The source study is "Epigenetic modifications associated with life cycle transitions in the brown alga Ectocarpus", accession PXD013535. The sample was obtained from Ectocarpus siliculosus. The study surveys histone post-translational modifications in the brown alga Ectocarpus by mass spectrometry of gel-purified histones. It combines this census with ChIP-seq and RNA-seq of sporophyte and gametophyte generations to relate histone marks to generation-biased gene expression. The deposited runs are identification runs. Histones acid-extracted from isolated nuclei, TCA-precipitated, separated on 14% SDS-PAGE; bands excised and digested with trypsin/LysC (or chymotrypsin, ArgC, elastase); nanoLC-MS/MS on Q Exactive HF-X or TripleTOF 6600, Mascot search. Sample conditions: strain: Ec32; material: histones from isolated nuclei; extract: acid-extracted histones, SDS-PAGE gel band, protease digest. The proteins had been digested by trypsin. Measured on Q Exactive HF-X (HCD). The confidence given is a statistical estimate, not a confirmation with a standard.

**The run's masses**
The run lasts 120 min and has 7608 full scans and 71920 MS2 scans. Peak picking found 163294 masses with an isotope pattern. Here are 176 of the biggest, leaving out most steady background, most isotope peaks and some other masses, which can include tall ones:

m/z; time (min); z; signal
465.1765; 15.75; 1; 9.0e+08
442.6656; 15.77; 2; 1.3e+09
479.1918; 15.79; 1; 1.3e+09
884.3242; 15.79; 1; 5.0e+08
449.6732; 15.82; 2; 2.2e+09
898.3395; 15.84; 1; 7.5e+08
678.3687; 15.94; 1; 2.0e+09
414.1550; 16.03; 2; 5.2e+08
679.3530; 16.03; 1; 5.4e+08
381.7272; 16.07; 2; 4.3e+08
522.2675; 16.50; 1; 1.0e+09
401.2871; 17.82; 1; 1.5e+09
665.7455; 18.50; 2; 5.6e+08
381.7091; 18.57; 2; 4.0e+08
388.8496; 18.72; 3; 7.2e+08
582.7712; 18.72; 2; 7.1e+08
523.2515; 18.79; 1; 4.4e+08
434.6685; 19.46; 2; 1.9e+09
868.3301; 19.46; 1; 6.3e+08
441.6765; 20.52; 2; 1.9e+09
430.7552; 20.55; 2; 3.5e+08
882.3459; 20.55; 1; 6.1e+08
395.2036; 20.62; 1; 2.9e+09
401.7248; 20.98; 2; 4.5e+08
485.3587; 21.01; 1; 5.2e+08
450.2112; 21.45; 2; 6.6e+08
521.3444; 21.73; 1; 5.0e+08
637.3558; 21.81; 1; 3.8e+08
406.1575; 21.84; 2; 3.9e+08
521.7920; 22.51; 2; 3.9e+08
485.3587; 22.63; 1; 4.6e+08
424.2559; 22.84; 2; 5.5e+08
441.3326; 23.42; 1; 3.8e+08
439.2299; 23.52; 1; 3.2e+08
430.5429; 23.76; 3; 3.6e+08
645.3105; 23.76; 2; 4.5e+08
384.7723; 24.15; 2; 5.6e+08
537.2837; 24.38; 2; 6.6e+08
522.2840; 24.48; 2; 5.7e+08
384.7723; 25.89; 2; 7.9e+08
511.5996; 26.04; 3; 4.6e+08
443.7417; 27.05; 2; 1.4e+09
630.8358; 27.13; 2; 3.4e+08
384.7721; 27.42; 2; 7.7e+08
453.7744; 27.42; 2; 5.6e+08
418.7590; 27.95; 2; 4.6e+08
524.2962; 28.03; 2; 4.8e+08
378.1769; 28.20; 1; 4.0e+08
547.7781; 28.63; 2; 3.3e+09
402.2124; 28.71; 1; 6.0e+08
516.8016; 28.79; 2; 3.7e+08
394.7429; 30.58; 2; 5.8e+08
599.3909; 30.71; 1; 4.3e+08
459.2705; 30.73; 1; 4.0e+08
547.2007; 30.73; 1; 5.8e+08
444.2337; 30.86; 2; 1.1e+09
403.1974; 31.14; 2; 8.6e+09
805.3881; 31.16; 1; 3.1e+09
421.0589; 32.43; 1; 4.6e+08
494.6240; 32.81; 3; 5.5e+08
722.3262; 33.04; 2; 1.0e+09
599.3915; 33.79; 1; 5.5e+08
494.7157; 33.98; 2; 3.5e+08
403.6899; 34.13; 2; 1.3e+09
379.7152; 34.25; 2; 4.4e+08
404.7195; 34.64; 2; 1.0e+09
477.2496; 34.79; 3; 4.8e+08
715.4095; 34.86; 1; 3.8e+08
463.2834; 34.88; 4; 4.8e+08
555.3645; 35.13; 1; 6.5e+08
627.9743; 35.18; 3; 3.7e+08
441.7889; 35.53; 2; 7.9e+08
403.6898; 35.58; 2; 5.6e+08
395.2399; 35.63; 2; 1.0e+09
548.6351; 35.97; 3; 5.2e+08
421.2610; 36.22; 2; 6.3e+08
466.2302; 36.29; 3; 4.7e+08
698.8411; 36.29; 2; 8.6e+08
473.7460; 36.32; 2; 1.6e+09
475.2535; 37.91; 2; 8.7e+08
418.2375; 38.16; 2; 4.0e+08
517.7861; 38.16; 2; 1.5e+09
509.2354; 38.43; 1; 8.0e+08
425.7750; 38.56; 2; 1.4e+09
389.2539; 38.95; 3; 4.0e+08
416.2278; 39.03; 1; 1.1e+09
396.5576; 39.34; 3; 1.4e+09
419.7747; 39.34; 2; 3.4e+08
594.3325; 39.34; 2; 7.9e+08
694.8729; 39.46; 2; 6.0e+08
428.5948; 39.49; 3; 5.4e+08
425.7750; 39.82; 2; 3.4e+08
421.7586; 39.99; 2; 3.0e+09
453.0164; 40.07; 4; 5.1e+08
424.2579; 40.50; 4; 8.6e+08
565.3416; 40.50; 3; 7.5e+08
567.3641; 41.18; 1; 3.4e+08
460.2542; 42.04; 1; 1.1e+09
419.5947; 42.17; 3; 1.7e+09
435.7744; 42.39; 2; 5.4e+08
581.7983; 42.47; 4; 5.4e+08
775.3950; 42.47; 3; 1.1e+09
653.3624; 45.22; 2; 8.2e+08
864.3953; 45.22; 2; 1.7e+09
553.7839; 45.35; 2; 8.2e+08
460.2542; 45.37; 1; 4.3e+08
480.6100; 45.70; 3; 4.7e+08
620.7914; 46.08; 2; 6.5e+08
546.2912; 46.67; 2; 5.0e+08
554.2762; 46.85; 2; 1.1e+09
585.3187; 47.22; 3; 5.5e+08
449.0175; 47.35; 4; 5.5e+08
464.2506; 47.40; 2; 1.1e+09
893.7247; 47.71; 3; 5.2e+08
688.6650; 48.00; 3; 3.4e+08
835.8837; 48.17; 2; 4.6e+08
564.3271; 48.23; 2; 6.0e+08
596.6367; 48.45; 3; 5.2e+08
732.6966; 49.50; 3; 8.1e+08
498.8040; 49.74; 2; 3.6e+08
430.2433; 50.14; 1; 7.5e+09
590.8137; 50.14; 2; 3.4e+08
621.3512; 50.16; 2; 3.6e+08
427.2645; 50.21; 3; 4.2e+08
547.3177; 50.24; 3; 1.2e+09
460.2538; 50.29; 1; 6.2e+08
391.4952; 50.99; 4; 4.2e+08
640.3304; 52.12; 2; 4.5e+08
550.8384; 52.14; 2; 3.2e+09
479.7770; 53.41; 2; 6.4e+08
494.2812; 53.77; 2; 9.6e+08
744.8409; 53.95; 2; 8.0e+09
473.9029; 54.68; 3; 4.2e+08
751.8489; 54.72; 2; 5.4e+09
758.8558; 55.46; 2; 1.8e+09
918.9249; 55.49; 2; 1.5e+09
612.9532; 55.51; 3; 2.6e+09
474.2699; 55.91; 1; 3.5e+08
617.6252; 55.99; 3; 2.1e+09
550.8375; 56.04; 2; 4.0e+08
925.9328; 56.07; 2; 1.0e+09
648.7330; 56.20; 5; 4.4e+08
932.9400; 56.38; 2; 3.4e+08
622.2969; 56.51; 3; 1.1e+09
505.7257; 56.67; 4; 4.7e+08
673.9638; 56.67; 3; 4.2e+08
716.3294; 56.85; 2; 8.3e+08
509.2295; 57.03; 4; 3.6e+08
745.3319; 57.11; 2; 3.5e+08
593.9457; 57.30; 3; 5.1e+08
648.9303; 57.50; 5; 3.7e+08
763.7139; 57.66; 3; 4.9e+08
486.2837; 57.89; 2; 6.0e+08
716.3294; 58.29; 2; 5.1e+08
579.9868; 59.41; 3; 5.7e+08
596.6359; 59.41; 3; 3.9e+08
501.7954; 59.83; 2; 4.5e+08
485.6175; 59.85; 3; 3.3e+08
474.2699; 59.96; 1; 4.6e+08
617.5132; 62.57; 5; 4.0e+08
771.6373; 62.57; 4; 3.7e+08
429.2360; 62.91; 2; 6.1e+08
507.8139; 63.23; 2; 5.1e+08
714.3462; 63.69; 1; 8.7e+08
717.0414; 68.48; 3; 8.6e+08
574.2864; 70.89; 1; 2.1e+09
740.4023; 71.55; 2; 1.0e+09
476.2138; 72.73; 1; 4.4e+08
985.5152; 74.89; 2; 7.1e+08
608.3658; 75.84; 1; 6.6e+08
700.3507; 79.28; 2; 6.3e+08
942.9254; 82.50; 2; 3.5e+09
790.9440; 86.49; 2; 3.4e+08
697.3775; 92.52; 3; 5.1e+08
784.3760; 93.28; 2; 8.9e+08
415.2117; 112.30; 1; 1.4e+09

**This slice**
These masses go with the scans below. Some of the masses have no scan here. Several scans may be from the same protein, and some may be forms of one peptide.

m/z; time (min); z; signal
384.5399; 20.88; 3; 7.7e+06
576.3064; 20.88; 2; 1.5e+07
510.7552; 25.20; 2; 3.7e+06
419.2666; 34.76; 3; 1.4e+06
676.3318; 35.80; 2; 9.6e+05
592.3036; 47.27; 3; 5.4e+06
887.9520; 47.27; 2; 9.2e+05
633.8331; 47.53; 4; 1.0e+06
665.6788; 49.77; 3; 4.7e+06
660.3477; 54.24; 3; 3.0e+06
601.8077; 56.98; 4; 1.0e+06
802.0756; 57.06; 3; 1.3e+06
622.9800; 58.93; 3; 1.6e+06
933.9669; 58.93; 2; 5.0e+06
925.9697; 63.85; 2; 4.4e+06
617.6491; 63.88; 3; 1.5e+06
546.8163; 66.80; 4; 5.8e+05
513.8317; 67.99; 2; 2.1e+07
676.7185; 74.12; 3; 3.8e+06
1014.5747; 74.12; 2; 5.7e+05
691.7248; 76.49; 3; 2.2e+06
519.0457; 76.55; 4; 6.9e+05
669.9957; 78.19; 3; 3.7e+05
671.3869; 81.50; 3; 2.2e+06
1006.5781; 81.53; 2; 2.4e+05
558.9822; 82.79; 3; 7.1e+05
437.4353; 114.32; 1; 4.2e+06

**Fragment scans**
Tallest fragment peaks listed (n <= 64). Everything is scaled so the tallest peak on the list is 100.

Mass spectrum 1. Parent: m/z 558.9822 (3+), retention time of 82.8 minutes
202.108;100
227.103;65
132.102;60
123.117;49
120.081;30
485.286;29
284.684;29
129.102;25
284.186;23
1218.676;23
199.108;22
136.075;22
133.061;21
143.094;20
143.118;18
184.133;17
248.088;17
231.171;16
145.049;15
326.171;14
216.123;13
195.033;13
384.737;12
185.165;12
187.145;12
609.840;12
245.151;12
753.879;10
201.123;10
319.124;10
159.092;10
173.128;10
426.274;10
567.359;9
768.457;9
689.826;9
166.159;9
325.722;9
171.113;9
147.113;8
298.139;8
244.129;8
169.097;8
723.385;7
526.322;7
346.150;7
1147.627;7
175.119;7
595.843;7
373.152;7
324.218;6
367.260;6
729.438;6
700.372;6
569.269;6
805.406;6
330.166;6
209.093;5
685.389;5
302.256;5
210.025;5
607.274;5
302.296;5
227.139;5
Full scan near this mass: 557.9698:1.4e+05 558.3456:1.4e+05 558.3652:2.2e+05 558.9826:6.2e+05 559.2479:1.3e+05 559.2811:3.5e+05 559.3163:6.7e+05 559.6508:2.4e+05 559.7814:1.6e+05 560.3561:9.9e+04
Interpreted peaks:
132.102  y_1 +I
231.171  y_2 +V
244.129  b_2 +DK
607.274  b_5 +DFT
1147.627  b_10
1218.676  b_11 +A
609.840  b_11 2+
526.322  y_10-NH3 2+
227.103  b_2-NH3
298.139  APE internal
326.171  PEV internal
120.081  imm F
Top hit: DKDFTKIVSLAPEVI
Est. probability: 90%

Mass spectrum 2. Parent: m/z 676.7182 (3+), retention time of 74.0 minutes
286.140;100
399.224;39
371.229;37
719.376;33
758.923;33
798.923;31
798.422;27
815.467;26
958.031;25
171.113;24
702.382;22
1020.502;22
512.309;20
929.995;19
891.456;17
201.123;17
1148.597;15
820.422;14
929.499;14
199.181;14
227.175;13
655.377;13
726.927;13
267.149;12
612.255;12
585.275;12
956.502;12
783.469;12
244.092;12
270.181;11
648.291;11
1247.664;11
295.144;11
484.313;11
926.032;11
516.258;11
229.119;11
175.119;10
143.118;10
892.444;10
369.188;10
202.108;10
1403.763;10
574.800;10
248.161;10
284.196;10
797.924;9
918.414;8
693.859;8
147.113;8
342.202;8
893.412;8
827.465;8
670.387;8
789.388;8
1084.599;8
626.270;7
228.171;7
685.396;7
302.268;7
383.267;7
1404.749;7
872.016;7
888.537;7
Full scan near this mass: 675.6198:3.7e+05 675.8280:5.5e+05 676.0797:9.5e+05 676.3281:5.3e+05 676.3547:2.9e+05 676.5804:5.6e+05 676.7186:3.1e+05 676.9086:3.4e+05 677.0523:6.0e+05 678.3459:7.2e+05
Interpreted peaks:
147.113  y_1 +K
248.161  y_2 +T
719.376  y_6
820.422  y_7 +T
891.456  y_8 +A
1020.502  y_9 +E
1148.597  y_10 +K
574.800  y_10 2+
1247.664  y_11 +V
1403.763  y_13 +GV
702.382  y_13 2+
758.923  y_14 2+ +I
815.467  y_15 2+ +I
872.016  y_16 2+ +I
958.031  y_18 2+ +GD
171.113  b_2 +LG
286.140  b_3 +D
399.224  b_4 +I
512.309  b_5 +I
655.377  y_6-CH4SO
827.465  y_8-CH4SO
956.502  y_9-CH4SO
1084.599  y_10-CH4SO
726.927  y_14-CH4SO 2+
783.469  y_15-CH4SO 2+
926.032  y_18-CH4SO 2+
143.118  a_2
371.229  a_4
484.313  a_5
199.181  II-CO internal
201.123  DI-CO internal
227.175  II internal
228.171  VK internal
229.119  DI internal
270.181  IGV internal
284.196  IIG internal
342.202  DII internal
383.267  IIGV internal
Top hit: LGDIIIGVVKEATPNM(+15.99)LTK
Est. probability: 99%

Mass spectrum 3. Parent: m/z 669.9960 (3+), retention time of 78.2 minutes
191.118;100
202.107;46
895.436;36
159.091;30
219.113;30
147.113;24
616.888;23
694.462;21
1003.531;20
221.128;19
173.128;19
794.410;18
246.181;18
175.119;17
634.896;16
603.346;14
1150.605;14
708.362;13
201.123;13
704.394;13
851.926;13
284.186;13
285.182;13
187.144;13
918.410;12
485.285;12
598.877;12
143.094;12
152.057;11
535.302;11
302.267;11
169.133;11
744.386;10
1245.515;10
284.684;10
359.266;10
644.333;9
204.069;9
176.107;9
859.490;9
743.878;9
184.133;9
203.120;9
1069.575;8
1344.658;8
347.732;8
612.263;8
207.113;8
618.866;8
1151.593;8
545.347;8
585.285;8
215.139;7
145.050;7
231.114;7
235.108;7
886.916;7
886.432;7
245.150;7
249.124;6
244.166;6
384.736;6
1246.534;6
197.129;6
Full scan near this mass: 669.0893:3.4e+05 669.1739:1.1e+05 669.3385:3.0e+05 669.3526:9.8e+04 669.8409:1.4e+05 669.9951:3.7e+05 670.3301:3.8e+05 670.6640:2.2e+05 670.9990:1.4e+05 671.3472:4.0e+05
Interpreted peaks:
147.113  y_1 +K
246.181  y_2 +V
359.266  y_3 +L
545.347  y_4 +W
859.490  y_7 +GWA
1003.531  y_9 +GS
1150.605  y_10 +F
644.333  y_11 2+ +H
1344.658  y_12 +G
708.362  y_13 2+ +A
743.878  y_14 2+ +A
794.410  y_15 2+ +T
851.926  y_16 2+ +D
895.436  y_17 2+ +S
219.113  b_2 +AF
886.432  y_17-H2O 2+
886.916  y_17-NH3 2+
191.118  a_2
207.113  FS-CO internal
235.108  FS internal
159.091  imm W
744.386  y_14 2+ isotope
Top hit: AFSDTAAGHFGSGWAWLVK
Est. probability: 99%

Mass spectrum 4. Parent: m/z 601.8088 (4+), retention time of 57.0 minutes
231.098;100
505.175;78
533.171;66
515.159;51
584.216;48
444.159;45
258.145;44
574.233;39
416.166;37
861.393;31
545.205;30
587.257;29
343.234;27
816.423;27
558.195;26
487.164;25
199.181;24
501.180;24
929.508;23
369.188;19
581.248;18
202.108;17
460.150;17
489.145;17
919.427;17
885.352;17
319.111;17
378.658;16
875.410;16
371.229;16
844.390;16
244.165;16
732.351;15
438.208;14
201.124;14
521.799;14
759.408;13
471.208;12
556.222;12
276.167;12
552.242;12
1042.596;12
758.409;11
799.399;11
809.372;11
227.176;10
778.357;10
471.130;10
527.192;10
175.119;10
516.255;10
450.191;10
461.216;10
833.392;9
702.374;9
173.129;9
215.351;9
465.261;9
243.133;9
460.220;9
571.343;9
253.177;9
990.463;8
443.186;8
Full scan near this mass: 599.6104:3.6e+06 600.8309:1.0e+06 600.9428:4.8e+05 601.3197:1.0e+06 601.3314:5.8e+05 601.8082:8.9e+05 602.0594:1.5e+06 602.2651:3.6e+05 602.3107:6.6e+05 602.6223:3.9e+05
Interpreted peaks:
244.165  y_2 +PK
702.374  y_6
816.423  y_7 +N
929.508  y_8 +I
465.261  y_8 2+
1042.596  y_9 +I
521.799  y_9 2+
571.343  y_10 2+ +V
799.399  y_7-NH3
552.242  b_10-H2O 2+
Top hit: DGTSIRFDDNAAVIINTDKNPK
Est. probability: 90%

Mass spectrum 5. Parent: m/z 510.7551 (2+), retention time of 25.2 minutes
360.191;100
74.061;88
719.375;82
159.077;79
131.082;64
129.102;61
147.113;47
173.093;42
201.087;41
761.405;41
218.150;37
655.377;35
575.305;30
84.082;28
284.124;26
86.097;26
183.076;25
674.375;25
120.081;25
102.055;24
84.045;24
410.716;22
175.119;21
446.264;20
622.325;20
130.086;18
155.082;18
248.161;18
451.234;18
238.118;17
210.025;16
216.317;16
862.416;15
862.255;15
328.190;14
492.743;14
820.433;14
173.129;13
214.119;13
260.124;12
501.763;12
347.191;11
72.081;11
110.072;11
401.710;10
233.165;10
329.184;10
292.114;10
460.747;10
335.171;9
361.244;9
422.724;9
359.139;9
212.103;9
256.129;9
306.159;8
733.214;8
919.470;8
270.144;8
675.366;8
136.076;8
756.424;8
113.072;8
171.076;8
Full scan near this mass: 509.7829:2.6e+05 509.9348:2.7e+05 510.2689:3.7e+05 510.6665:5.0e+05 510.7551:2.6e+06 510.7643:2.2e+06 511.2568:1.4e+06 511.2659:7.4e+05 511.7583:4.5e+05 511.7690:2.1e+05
Compared with scan 2, the neutral mass is about 1007.64 Da lighter. Recurring here: that scan's y_1, y_2 and y_6.
Interpreted peaks:
147.113  y_1 +K
248.161  y_2 +T
361.244  y_3 +L
622.325  y_5 +NM(+15.99)
719.375  y_6 +P
360.191  y_6 2+
410.716  y_7 2+ +T
201.087  b_2 +EA
129.102  y_1-H2O
130.086  y_1-NH3
655.377  y_6-CH4SO
328.190  y_6-CH4SO 2+
756.424  y_7-CH4SO
401.710  y_7-H2O 2+
183.076  b_2-H2O
284.124  b_3-H2O
102.055  a_1
173.093  a_2
270.144  ATP internal
359.139  PNM(+15.99) internal
74.061  imm T
84.045  imm E-H2O
84.082  imm K-NH3
86.097  imm L/I
Top hit: EATPNM(+15.99)LTK
Est. probability: 99%

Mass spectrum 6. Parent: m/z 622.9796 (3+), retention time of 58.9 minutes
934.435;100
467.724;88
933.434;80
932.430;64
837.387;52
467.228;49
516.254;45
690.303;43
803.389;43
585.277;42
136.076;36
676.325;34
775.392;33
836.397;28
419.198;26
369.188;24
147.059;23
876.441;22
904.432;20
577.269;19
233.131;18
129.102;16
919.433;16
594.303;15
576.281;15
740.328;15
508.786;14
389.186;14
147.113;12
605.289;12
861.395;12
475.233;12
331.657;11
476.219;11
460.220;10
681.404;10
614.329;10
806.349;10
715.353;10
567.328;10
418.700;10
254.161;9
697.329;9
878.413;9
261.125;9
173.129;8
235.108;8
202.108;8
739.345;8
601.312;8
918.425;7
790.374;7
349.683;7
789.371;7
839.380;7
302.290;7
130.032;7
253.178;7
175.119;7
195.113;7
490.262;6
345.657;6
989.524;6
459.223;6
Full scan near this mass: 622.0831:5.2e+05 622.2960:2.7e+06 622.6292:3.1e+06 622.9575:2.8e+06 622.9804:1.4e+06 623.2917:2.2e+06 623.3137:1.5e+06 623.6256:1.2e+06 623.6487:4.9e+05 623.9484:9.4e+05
Interpreted peaks:
147.113  y_1 +K
490.262  y_5
605.289  y_6 +D
676.325  y_7 +A
775.392  y_8 +V
876.441  y_9 +T
989.524  y_10 +L
261.125  b_2 +M(+15.99)I
389.186  b_3 +Q
878.413  b_7
129.102  y_1-H2O
697.329  b_6-H2O
233.131  a_2
136.076  imm Y
Top hit: M(+15.99)IQPQTYLTVADNTGAK
Est. probability: 99%

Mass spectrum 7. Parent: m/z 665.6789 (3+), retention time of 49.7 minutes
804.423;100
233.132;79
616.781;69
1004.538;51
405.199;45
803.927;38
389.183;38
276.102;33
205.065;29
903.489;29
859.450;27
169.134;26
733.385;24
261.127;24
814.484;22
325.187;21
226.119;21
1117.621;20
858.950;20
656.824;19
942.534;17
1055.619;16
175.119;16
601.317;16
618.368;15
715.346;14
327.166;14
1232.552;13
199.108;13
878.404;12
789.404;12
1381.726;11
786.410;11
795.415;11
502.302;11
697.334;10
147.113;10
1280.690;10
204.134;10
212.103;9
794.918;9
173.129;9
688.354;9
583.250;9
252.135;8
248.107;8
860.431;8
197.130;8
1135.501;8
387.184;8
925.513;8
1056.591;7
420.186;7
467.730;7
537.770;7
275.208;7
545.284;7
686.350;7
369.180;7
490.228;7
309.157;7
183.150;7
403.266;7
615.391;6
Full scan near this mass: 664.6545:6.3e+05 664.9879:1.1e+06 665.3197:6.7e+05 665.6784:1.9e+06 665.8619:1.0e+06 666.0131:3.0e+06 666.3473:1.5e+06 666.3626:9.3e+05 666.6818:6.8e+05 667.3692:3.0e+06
Compared with scan 6, this peptide measures about 128.10 Da heavier. Shared peaks include that scan's b_2, b_3, b_7 and y_1. Moved by the same mass: that scan's y_6 to 733.385 (y_7 here), y_7 to 804.423 (y_8 here), y_8 to 903.489 (y_9 here), y_9 to 1004.538 (y_10 here), y_10 to 1117.621 (y_11 here).
Interpreted peaks:
147.113  y_1 +K
275.208  y_2 +K
403.266  y_4 +GA
733.385  y_7 +DNT
804.423  y_8 +A
903.489  y_9 +V
1004.538  y_10 +T
1117.621  y_11 +L
1280.690  y_12 +Y
1381.726  y_13 +T
803.927  y_15 2+ +PQ
261.127  b_2 +M(+15.99)I
389.183  b_3 +Q
715.346  b_6 +PQT
878.404  b_7 +Y
786.410  y_8-H2O
794.918  y_15-H2O 2+
795.415  y_15-NH3 2+
858.950  y_16-H2O 2+
859.450  y_16-NH3 2+
197.130  b_2-CH4SO
325.187  b_3-CH4SO
697.334  b_6-H2O
233.132  a_2
226.119  QP internal
309.157  PQT-H2O internal
327.166  PQT internal
490.228  PQTY internal
Top hit: M(+15.99)IQPQTYLTVADNTGAKK
Est. probability: 99%

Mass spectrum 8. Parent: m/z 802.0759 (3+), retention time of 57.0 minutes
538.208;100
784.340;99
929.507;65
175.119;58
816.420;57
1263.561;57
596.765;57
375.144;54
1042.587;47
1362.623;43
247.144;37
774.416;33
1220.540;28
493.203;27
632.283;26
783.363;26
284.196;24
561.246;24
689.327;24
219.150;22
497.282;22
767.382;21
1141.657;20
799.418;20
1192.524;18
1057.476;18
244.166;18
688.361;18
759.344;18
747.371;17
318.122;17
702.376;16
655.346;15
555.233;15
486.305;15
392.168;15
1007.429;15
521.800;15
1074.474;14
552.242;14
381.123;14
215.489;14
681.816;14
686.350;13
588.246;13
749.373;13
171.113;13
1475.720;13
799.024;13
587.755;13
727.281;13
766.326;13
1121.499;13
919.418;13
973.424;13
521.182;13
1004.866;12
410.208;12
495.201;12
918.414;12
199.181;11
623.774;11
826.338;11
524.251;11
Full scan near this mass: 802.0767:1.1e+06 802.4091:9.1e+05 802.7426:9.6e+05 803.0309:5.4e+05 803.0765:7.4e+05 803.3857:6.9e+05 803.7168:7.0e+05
The same neutral mass as scan 4, in a different charge state and at about the same time. Shared peaks include scan 4's y_2, y_6, y_7, y_8, y_9 and y_9 2+.
Interpreted peaks:
244.166  y_2 +PK
486.305  y_4 +KN
702.376  y_6 +TD
816.420  y_7 +N
929.507  y_8 +I
1042.587  y_9 +I
521.800  y_9 2+
1141.657  y_10 +V
1007.429  b_9
1121.499  b_10 +N
561.246  b_10 2+
1192.524  b_11 +A
596.765  b_11 2+
1263.561  b_12 +A
632.283  b_12 2+
1362.623  b_13 +V
681.816  b_13 2+
1475.720  b_14 +I
552.242  b_10-H2O 2+
587.755  b_11-H2O 2+
588.246  b_11-NH3 2+
623.774  b_12-NH3 2+
284.196  AVI internal
Top hit: DGTSIRFDDNAAVIINTDKNPK
Est. probability: 90%

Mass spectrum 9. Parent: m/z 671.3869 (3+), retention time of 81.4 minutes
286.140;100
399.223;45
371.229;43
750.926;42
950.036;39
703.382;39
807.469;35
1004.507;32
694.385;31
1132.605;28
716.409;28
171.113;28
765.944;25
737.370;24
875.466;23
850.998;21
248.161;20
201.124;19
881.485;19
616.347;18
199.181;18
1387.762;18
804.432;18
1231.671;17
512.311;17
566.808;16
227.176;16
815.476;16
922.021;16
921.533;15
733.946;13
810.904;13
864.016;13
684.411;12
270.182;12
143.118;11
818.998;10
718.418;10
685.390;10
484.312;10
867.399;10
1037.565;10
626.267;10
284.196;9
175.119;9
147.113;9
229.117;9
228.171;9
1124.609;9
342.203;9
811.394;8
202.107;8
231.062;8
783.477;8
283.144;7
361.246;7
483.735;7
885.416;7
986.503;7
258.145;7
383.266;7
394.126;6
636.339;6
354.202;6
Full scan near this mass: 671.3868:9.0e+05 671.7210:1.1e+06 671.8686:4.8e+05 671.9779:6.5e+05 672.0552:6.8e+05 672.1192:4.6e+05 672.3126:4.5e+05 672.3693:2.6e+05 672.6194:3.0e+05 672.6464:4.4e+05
Compared with scan 2, the neutral mass is about 15.99 Da lighter. Recurring here: scan 2's b_2, b_3, b_4, b_5, y_1 and y_2. Shifted by that mass: scan 2's y_6 to 703.382, y_7 to 804.432, y_8 to 875.466, y_9 to 1004.507, y_10 to 1132.605.
Interpreted peaks:
147.113  y_1 +K
248.161  y_2 +T
361.246  y_3 +L
703.382  y_6 +PNM
804.432  y_7 +T
875.466  y_8 +A
1004.507  y_9 +E
1132.605  y_10 +K
566.808  y_10 2+
1231.671  y_11 +V
1387.762  y_13 +GV
694.385  y_13 2+
750.926  y_14 2+ +I
807.469  y_15 2+ +I
864.016  y_16 2+ +I
921.533  y_17 2+ +D
950.036  y_18 2+ +G
171.113  b_2 +LG
286.140  b_3 +D
399.223  b_4 +I
512.311  b_5 +I
986.503  y_9-H2O
143.118  a_2
258.145  a_3
371.229  a_4
484.312  a_5
199.181  II-CO internal
201.124  DI-CO internal
227.176  II internal
228.171  VK internal
229.117  DI internal
270.182  IGV internal
284.196  IIG internal
342.203  DII internal
383.266  IIGV internal
Top hit: LGDIIIGVVKEATPNMLTK
Est. probability: 99%

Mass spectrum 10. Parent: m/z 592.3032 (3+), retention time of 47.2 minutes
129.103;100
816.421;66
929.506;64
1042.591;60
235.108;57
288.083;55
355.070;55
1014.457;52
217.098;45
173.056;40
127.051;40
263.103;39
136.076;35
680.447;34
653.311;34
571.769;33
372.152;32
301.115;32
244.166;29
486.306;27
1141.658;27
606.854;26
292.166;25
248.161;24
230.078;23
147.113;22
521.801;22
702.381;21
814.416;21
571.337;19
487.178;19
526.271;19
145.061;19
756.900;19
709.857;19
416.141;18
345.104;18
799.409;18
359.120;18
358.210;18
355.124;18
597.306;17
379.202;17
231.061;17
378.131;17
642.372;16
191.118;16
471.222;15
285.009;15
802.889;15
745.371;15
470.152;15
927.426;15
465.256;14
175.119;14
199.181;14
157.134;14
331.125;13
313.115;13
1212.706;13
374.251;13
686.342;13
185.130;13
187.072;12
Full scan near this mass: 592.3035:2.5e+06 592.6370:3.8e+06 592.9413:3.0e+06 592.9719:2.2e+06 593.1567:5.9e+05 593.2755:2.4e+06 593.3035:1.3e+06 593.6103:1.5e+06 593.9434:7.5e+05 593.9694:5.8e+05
Relative to scan 8, this peptide measures about 629.32 Da lighter. The peaks in common include scan 8's y_2, y_4, y_6, y_7, y_8, y_9, y_9 2+ and y_10.
Interpreted peaks:
147.113  y_1 +K
244.166  y_2 +P
358.210  y_3 +N
486.306  y_4 +K
702.381  y_6 +TD
816.421  y_7 +N
929.506  y_8 +I
465.256  y_8 2+
1042.591  y_9 +I
521.801  y_9 2+
1141.658  y_10 +V
571.337  y_10 2+
1212.706  y_11 +A
606.854  y_11 2+
642.372  y_12 2+ +A
756.900  y_14 2+ +DN
814.416  y_15 2+ +D
263.103  b_2 +FD
378.131  b_3 +D
129.103  y_1-H2O
292.166  y_5-H2O 2+
799.409  y_7-NH3
235.108  a_2
301.115  DNA internal
313.115  NTD-H2O internal
331.125  NTD internal
345.104  DDN internal
372.152  DNAA internal
416.141  DDNA internal
Top hit: FDDNAAVIINTDKNPK
Est. probability: 99%
Probably co-isolated: GDDALYKSSDQAFMTK/3 at m/z 592.94, with b_2 173.056, y_2 248.161, b_3 288.083, b_4 359.120, y_3 379.202, y_4 526.271, y_5 597.306, y_8 927.426, y_9 1014.457

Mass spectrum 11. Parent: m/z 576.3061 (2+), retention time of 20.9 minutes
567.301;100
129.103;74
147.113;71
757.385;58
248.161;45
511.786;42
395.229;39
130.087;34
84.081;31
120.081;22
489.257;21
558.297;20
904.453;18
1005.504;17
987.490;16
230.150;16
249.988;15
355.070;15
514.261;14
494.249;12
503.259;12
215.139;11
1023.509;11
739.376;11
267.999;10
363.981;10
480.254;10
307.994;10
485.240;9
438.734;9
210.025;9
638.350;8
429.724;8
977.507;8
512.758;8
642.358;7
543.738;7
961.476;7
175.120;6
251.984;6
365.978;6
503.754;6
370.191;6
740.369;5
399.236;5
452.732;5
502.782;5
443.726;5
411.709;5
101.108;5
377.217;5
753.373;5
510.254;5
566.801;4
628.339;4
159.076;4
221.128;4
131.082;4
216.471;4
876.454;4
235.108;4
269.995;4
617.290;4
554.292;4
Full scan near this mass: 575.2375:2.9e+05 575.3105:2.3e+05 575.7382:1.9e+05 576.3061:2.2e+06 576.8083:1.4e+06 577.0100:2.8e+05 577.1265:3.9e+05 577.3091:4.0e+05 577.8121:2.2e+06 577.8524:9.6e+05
Interpreted peaks:
147.113  y_1 +K
248.161  y_2 +T
395.229  y_3 +F
510.254  y_4 +D
638.350  y_5 +K
753.373  y_6 +D
511.786  y_8 2+ +IR
399.236  b_3 +EIR
514.261  b_4 +D
642.358  b_5 +K
757.385  b_6 +D
904.453  b_7 +F
452.732  b_7 2+
1005.504  b_8 +T
503.259  b_8 2+
129.103  y_1-H2O
130.087  y_1-NH3
230.150  y_2-H2O
377.217  y_3-H2O
502.782  y_8-H2O 2+
739.376  b_6-H2O
370.191  b_6-H2O 2+
443.726  b_7-H2O 2+
987.490  b_8-H2O
494.249  b_8-H2O 2+
215.139  a_2
876.454  a_7
977.507  a_8
567.301  p-H2O 2+
84.081  imm K-NH3
101.108  imm K
120.081  imm F
Top hit: EIRDKDFTK
Est. probability: 99%

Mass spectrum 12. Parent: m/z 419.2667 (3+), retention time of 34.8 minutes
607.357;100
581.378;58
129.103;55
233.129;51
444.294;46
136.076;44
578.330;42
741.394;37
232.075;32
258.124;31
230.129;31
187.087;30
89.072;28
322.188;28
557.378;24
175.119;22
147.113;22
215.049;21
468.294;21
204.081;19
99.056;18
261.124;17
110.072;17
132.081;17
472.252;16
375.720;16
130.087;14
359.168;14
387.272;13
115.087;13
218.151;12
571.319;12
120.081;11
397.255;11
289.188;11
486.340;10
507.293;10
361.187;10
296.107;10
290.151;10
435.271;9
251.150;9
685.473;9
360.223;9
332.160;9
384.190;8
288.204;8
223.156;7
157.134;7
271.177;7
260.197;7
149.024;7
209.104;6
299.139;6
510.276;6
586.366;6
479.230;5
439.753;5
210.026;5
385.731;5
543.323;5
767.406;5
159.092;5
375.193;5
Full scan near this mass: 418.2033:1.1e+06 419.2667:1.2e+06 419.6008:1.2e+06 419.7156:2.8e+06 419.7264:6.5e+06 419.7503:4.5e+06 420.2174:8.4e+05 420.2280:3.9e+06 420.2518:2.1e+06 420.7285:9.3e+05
Interpreted peaks:
175.119  y_1 +R
288.204  y_2 +I
387.272  y_3 +V
486.340  y_4 +V
557.378  y_5 +A
685.473  y_6 +K
359.168  b_3 +RSD
472.252  b_4 +I
571.319  b_5 +V
385.731  b_7 2+ +KA
271.177  y_2-NH3
543.323  a_5
Top hit: RSDIVKAVVIR
Est. probability: 90%

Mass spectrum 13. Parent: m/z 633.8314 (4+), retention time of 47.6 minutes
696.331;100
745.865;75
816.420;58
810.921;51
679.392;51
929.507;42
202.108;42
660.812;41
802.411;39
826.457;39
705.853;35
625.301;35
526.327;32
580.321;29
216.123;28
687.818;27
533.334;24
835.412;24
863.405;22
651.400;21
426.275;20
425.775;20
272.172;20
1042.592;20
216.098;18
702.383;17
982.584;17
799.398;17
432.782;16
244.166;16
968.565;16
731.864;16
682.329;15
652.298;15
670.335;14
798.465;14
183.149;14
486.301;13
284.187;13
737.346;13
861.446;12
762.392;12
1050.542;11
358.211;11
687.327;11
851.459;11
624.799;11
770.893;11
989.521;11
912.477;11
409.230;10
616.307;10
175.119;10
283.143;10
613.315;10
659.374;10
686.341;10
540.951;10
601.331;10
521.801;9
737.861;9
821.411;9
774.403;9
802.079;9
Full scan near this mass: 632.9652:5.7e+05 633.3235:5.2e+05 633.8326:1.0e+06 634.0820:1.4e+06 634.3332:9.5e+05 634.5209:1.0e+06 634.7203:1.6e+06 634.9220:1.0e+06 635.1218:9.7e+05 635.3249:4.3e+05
Compared with scan 4, the neutral mass is about 128.09 Da heavier. Recurring here: scan 4's y_2, y_6, y_7, y_8, y_9 and y_9 2+.
Interpreted peaks:
244.166  y_2 +PK
358.211  y_3 +N
486.301  y_4 +K
601.331  y_5 +D
702.383  y_6 +T
816.420  y_7 +N
929.507  y_8 +I
1042.592  y_9 +I
521.801  y_9 2+
802.079  y_22 3+
625.301  b_11 2+
660.812  b_12 2+ +A
696.331  b_13 2+ +A
745.865  b_14 2+ +V
802.411  b_15 2+ +I
799.398  y_7-NH3
912.477  y_8-NH3
283.143  b_3-H2O
652.298  b_12-NH3 2+
687.327  b_13-H2O 2+
687.818  b_13-NH3 2+
737.346  b_14-NH3 2+
216.098  NT internal
Top hit: KDGTSIRFDDNAAVIINTDKNPK
Est. probability: 99%

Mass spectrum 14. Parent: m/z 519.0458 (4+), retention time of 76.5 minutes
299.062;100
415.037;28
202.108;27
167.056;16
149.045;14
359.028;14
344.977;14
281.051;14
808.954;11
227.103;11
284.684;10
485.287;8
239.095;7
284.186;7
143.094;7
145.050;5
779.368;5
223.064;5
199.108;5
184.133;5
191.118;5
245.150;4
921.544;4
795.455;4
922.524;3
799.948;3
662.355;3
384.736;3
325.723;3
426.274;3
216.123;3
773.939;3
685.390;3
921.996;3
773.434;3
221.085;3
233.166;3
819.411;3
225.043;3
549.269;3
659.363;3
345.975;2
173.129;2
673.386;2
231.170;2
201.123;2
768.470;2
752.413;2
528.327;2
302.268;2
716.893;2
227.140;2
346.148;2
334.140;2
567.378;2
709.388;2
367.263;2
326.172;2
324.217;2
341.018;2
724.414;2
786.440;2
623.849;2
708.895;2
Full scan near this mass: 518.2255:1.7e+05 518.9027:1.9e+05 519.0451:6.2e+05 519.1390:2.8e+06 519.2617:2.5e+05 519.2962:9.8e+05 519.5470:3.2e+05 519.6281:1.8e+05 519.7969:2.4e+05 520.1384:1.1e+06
Interpreted peaks:
231.170  y_2 +VI
623.849  b_10 2+
673.386  b_11 2+ +V
716.893  b_12 2+ +S
773.434  b_13 2+ +L
808.954  b_14 2+ +A
921.996  b_16 2+ +PE
191.118  b_3-H2O 2+
799.948  b_14-H2O 2+
773.939  b_13 2+ isotope
Top hit: EIRDKDFTKIVSLAPEVI
Est. probability: 90%

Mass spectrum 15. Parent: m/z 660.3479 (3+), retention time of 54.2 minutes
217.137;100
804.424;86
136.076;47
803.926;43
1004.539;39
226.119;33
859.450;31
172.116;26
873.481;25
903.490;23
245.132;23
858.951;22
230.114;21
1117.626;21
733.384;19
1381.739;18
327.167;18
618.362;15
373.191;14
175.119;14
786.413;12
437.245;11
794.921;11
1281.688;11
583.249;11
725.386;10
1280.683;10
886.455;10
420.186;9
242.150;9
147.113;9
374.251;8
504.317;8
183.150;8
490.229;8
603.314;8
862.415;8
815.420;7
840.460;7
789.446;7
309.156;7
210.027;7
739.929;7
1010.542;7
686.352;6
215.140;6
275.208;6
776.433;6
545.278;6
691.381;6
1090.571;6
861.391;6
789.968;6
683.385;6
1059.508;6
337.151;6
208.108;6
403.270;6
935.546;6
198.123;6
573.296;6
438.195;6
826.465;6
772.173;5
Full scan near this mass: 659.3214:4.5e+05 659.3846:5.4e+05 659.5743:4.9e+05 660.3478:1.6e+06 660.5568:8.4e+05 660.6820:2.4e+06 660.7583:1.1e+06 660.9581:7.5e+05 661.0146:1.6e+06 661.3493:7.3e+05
Against scan 7, this peptide measures about 15.99 Da lighter. The peaks in common include that scan's y_7, y_8, y_9, y_10, y_11, y_12, y_13 and y_15 2+. Moved by the same mass: that scan's b_2 to 245.132, b_3 to 373.191, b_7 to 862.415.
Interpreted peaks:
147.113  y_1 +K
275.208  y_2 +K
403.270  y_4 +GA
504.317  y_5 +T
618.362  y_6 +N
733.384  y_7 +D
804.424  y_8 +A
903.490  y_9 +V
1004.539  y_10 +T
1117.626  y_11 +L
1280.683  y_12 +Y
1381.739  y_13 +T
803.926  y_15 2+ +PQ
245.132  b_2 +MI
373.191  b_3 +Q
862.415  b_7
786.413  y_8-H2O
886.455  y_9-NH3
794.921  y_15-H2O 2+
858.951  y_16-H2O 2+
859.450  y_16-NH3 2+
1059.508  b_9-NH3
217.137  a_2
198.123  QP-CO internal
215.140  LT internal
226.119  QP internal
230.114  QT internal
242.150  IQ internal
309.156  PQT-H2O internal
327.167  PQT internal
490.229  PQTY internal
603.314  PQTYL internal
136.076  imm Y
1281.688  y_12 isotope
Top hit: MIQPQTYLTVADNTGAKK
Est. probability: 99%

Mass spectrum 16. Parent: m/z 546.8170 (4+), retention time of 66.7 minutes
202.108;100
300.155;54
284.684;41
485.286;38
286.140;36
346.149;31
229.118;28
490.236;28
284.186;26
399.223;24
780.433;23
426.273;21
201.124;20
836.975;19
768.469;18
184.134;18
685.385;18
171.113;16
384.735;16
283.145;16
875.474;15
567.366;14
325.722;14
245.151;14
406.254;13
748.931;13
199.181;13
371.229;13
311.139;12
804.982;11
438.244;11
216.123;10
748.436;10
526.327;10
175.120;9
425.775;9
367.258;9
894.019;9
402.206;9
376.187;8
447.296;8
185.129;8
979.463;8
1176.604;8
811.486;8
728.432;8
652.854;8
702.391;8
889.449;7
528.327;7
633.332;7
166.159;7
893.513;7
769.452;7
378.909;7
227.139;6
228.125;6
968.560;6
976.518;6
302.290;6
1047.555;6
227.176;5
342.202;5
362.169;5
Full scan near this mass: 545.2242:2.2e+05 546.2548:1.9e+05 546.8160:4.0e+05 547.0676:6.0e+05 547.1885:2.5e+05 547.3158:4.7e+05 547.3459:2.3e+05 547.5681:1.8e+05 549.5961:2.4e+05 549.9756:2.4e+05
Relative to scan 2, this peptide measures about 156.11 Da heavier. Recurring here: scan 2's b_2, b_3 and b_4. Moved by the same mass, divided by the ion's charge: scan 2's y_6 to 875.474 (y_7 here), y_7 to 976.518 (y_8 here), y_8 to 1047.555 (y_9 here), y_9 to 1176.604 (y_10 here), y_10 2+ to 652.854 (y_11 2+ here).
Interpreted peaks:
175.120  y_1 +R
875.474  y_7
438.244  y_7 2+
976.518  y_8 +T
1047.555  y_9 +A
1176.604  y_10 +E
652.854  y_11 2+ +K
702.391  y_12 2+ +V
780.433  y_14 2+ +GV
836.975  y_15 2+ +I
893.513  y_16 2+ +I
171.113  b_2 +LG
286.140  b_3 +D
399.223  b_4 +I
748.436  y_14-CH4SO 2+
371.229  a_4
342.202  DII internal
748.931  y_14-CH4SO 2+ isotope
894.019  y_16 2+ isotope
Top hit: LGDIIIGVVKEATPNM(+15.99)LTKR
Est. probability: 99%

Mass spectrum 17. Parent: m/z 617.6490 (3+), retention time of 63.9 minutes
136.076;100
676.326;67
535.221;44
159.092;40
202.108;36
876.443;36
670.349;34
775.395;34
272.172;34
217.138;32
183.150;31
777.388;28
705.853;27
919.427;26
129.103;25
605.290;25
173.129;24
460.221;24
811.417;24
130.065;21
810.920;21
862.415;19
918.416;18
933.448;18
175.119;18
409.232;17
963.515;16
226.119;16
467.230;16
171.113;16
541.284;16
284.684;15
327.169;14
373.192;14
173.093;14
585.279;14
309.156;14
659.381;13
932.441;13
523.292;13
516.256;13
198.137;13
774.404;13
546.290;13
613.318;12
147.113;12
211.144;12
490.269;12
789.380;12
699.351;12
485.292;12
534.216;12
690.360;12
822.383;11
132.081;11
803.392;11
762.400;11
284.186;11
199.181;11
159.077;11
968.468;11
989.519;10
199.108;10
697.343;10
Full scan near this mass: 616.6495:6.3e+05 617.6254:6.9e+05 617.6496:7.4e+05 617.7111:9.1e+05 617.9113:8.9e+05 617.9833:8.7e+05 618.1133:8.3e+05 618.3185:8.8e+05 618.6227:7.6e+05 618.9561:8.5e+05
Against scan 6, the neutral mass is about 15.99 Da lighter. Recurring here: that scan's y_1, y_6, y_7, y_8, y_9 and y_10. Moved by the same mass: scan 6's b_3 to 373.192, b_7 to 862.415.
Interpreted peaks:
147.113  y_1 +K
605.290  y_6
676.326  y_7 +A
775.395  y_8 +V
876.443  y_9 +T
989.519  y_10 +L
373.192  b_3 +MIQ
699.351  b_6 +PQT
862.415  b_7 +Y
129.103  y_1-H2O
217.138  a_2
309.156  PQT-H2O internal
327.169  PQT internal
136.076  imm Y
Top hit: MIQPQTYLTVADNTGAK
Est. probability: 99%
Probably co-isolated: TPPAGVFYQGWSATPIANGSLGHDIHHPR/5 at m/z 617.51, with y_1 175.119, b_2 199.108, y_2 272.172, y_3 409.232, b_6 523.292, y_4 546.290, y_6 774.404

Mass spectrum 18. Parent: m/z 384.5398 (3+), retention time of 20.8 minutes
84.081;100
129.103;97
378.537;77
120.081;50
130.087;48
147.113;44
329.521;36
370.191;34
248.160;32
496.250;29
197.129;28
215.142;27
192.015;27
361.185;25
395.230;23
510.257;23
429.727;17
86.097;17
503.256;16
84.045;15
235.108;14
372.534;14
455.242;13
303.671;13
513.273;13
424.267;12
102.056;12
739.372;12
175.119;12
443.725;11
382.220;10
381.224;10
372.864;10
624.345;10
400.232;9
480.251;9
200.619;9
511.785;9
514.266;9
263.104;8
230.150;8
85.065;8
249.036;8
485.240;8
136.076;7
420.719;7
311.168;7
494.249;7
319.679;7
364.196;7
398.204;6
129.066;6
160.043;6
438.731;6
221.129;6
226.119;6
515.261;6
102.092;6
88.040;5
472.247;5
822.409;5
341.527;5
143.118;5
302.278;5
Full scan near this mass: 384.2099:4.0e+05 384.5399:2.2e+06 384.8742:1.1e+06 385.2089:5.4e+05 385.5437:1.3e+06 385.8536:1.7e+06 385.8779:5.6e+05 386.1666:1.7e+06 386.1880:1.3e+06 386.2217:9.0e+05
Same neutral mass as scan 11, at another charge and at about the same time. The peaks in common include scan 11's b_4, b_8 2+, y_1, y_2, y_3, y_4 and y_8 2+.
Interpreted peaks:
147.113  y_1 +K
248.160  y_2 +T
395.230  y_3 +F
510.257  y_4 +D
319.679  y_5 2+ +K
455.242  y_7 2+ +RD
511.785  y_8 2+ +I
341.527  y_8 3+
514.266  b_4
503.256  b_8 2+
129.103  y_1-H2O
130.087  y_1-NH3
230.150  y_2-H2O
311.168  y_5-NH3 2+
381.224  b_3-H2O
496.250  b_4-H2O
624.345  b_5-H2O
739.372  b_6-H2O
370.191  b_6-H2O 2+
443.725  b_7-H2O 2+
494.249  b_8-H2O 2+
102.056  a_1
215.142  a_2
378.537  p-H2O 3+
235.108  DF-CO internal
263.104  DF internal
400.232  RDK internal
515.261  RDKD internal
84.045  imm E-H2O
84.081  imm K-NH3
86.097  imm L/I
88.040  imm D
120.081  imm F
Top hit: EIRDKDFTK
Est. probability: 99%

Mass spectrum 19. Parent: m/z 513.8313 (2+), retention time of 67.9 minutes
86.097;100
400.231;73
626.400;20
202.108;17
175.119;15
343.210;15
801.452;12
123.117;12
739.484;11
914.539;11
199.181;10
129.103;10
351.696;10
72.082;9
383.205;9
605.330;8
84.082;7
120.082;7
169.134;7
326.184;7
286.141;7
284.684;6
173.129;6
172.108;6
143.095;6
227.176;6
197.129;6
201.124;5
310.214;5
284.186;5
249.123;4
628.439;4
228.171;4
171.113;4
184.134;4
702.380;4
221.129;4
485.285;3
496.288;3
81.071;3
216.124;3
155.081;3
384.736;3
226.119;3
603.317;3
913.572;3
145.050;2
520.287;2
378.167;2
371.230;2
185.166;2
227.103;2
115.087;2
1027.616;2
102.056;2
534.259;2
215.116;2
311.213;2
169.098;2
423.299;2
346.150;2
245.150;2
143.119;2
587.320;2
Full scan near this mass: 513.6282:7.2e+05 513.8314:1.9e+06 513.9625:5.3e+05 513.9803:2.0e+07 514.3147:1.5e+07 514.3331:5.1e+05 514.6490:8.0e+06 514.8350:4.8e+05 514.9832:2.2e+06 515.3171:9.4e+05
Interpreted peaks:
628.439  y_6
913.572  y_9 +GDI
171.113  b_2 +LG
286.141  b_3 +D
129.103  y_1-H2O
228.171  y_2-H2O
143.119  a_2
72.082  imm V
84.082  imm K-NH3
86.097  imm L/I
Top hit: LGDIIIGVVK
Est. probability: 90%

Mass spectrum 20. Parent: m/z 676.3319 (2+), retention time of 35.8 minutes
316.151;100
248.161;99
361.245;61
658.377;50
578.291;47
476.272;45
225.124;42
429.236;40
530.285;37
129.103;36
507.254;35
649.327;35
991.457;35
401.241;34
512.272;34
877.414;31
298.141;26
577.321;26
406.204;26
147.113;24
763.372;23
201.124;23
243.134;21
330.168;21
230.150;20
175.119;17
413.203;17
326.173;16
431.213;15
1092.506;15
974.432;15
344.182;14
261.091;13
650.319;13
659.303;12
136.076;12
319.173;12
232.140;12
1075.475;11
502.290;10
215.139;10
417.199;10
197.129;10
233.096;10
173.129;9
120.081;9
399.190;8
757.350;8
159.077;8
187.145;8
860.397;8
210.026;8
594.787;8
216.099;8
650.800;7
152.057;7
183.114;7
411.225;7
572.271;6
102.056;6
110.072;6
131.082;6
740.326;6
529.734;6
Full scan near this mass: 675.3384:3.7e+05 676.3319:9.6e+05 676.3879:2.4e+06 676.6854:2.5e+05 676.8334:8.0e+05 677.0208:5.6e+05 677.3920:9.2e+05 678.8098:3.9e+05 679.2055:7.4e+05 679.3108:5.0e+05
Interpreted peaks: nothing assigned
Top hit: unidentified

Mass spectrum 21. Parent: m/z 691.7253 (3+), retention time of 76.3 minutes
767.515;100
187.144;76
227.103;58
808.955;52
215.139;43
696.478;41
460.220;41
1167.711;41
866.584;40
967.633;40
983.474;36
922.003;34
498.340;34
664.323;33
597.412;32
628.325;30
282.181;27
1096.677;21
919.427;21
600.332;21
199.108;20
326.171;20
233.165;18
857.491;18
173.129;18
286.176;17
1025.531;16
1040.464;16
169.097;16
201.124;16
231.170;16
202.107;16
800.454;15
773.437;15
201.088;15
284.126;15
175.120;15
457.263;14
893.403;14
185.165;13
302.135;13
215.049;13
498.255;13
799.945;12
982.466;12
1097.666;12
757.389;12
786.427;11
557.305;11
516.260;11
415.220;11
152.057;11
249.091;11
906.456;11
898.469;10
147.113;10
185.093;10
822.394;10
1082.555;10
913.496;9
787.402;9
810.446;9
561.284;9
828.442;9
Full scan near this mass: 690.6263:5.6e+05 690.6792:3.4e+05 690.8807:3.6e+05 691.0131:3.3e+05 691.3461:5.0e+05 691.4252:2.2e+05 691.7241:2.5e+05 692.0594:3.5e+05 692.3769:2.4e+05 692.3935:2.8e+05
Same neutral mass as scan 14, at another charge and at about the same time. Shared peaks include that scan's b_13 2+, b_14 2+, b_16 2+ and y_2.
Interpreted peaks:
231.170  y_2 +VI
457.263  y_4 +PE
757.389  b_6
773.437  b_13 2+
808.955  b_14 2+ +A
922.003  b_16 2+ +PE
799.945  b_14-H2O 2+
913.496  b_16-NH3 2+
215.139  a_2
Top hit: EIRDKDFTKIVSLAPEVI
Est. probability: 90%
Probably co-isolated: TIAETVAVVPILR/2 at m/z 691.42, with y_1 175.120, b_3 286.176, b_4 415.220, y_4 498.340, y_5 597.412, y_6 696.478, y_7 767.515, y_8 866.584, y_9 967.633, y_10 1096.677, y_11 1167.711

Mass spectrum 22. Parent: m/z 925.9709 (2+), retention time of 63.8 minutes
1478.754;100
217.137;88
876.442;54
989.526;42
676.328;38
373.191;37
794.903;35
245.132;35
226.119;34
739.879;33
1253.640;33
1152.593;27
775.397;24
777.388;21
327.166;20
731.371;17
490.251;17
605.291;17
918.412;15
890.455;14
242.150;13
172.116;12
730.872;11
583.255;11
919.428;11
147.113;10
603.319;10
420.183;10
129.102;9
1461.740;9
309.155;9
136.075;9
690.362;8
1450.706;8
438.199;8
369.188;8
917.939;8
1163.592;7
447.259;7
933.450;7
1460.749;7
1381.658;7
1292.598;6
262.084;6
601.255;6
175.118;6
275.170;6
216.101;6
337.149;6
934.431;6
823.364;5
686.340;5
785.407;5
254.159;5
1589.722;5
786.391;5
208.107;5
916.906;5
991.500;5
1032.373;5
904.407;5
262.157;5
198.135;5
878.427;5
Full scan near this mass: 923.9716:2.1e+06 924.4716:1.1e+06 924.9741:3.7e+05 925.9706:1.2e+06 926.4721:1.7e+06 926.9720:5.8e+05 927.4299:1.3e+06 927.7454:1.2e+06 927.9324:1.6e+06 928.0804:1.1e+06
Same neutral mass as scan 17, at another charge and at about the same time. The peaks in common include that scan's b_3, y_1, y_6, y_7, y_8, y_9 and y_10.
Interpreted peaks:
147.113  y_1 +K
275.170  y_3 +GA
605.291  y_6 +DNT
676.328  y_7 +A
775.397  y_8 +V
876.442  y_9 +T
989.526  y_10 +L
1152.593  y_11 +Y
1253.640  y_12 +T
1478.754  y_14 +PQ
739.879  y_14 2+
245.132  b_2 +MI
373.191  b_3 +Q
129.102  y_1-H2O
1460.749  y_14-H2O
730.872  y_14-H2O 2+
731.371  y_14-NH3 2+
794.903  y_15-H2O 2+
217.137  a_2
226.119  QP internal
242.150  IQ internal
309.155  PQT-H2O internal
327.166  PQT internal
603.319  PQTYL internal
136.075  imm Y
1461.740  y_14-H2O isotope
Top hit: MIQPQTYLTVADNTGAK
Est. probability: 99%

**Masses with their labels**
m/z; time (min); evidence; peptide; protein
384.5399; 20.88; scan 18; EIRDKDFTK; rpl14
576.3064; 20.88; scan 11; EIRDKDFTK; rpl14
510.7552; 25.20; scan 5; EATPNM(+15.99)LTK; rpl14
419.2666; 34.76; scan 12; RSDIVKAVVIR; rpl14
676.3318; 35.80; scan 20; not assigned; -
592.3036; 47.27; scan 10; FDDNAAVIINTDKNPK; rpl14
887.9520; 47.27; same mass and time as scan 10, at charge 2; FDDNAAVIINTDKNPK; rpl14
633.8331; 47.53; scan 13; KDGTSIRFDDNAAVIINTDKNPK; rpl14
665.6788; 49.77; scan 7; M(+15.99)IQPQTYLTVADNTGAKK; rpl14
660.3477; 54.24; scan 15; MIQPQTYLTVADNTGAKK; rpl14
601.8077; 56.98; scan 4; DGTSIRFDDNAAVIINTDKNPK; rpl14
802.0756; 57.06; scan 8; DGTSIRFDDNAAVIINTDKNPK; rpl14
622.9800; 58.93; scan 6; M(+15.99)IQPQTYLTVADNTGAK; rpl14
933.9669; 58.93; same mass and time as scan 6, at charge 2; M(+15.99)IQPQTYLTVADNTGAK; rpl14
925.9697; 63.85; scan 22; MIQPQTYLTVADNTGAK; rpl14
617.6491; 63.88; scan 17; MIQPQTYLTVADNTGAK; rpl14
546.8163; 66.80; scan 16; LGDIIIGVVKEATPNM(+15.99)LTKR; rpl14
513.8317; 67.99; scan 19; LGDIIIGVVK; rpl14
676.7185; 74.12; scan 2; LGDIIIGVVKEATPNM(+15.99)LTK; rpl14
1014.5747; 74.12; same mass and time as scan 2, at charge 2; LGDIIIGVVKEATPNM(+15.99)LTK; rpl14
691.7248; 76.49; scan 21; EIRDKDFTKIVSLAPEVI; rpl14
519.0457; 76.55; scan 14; EIRDKDFTKIVSLAPEVI; rpl14
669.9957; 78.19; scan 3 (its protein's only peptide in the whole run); AFSDTAAGHFGSGWAWLVK; Fe/Mn (rests on one peptide)
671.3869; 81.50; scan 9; LGDIIIGVVKEATPNMLTK; rpl14
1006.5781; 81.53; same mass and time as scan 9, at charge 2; LGDIIIGVVKEATPNMLTK; rpl14
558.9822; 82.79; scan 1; DKDFTKIVSLAPEVI; rpl14
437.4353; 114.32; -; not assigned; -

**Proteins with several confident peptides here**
- Scans 1, 2, 4, 5, 6, 7, 8, 9, 10, 11, 12, 13, 14, 15, 16, 17, 18, 19, 21 and 22: 13 peptides of 50S ribosomal protein L14 (rpl14, D1J742). These scans cover residues 1-18, 34-63, 71-93 and 104-121 of its 121 residues.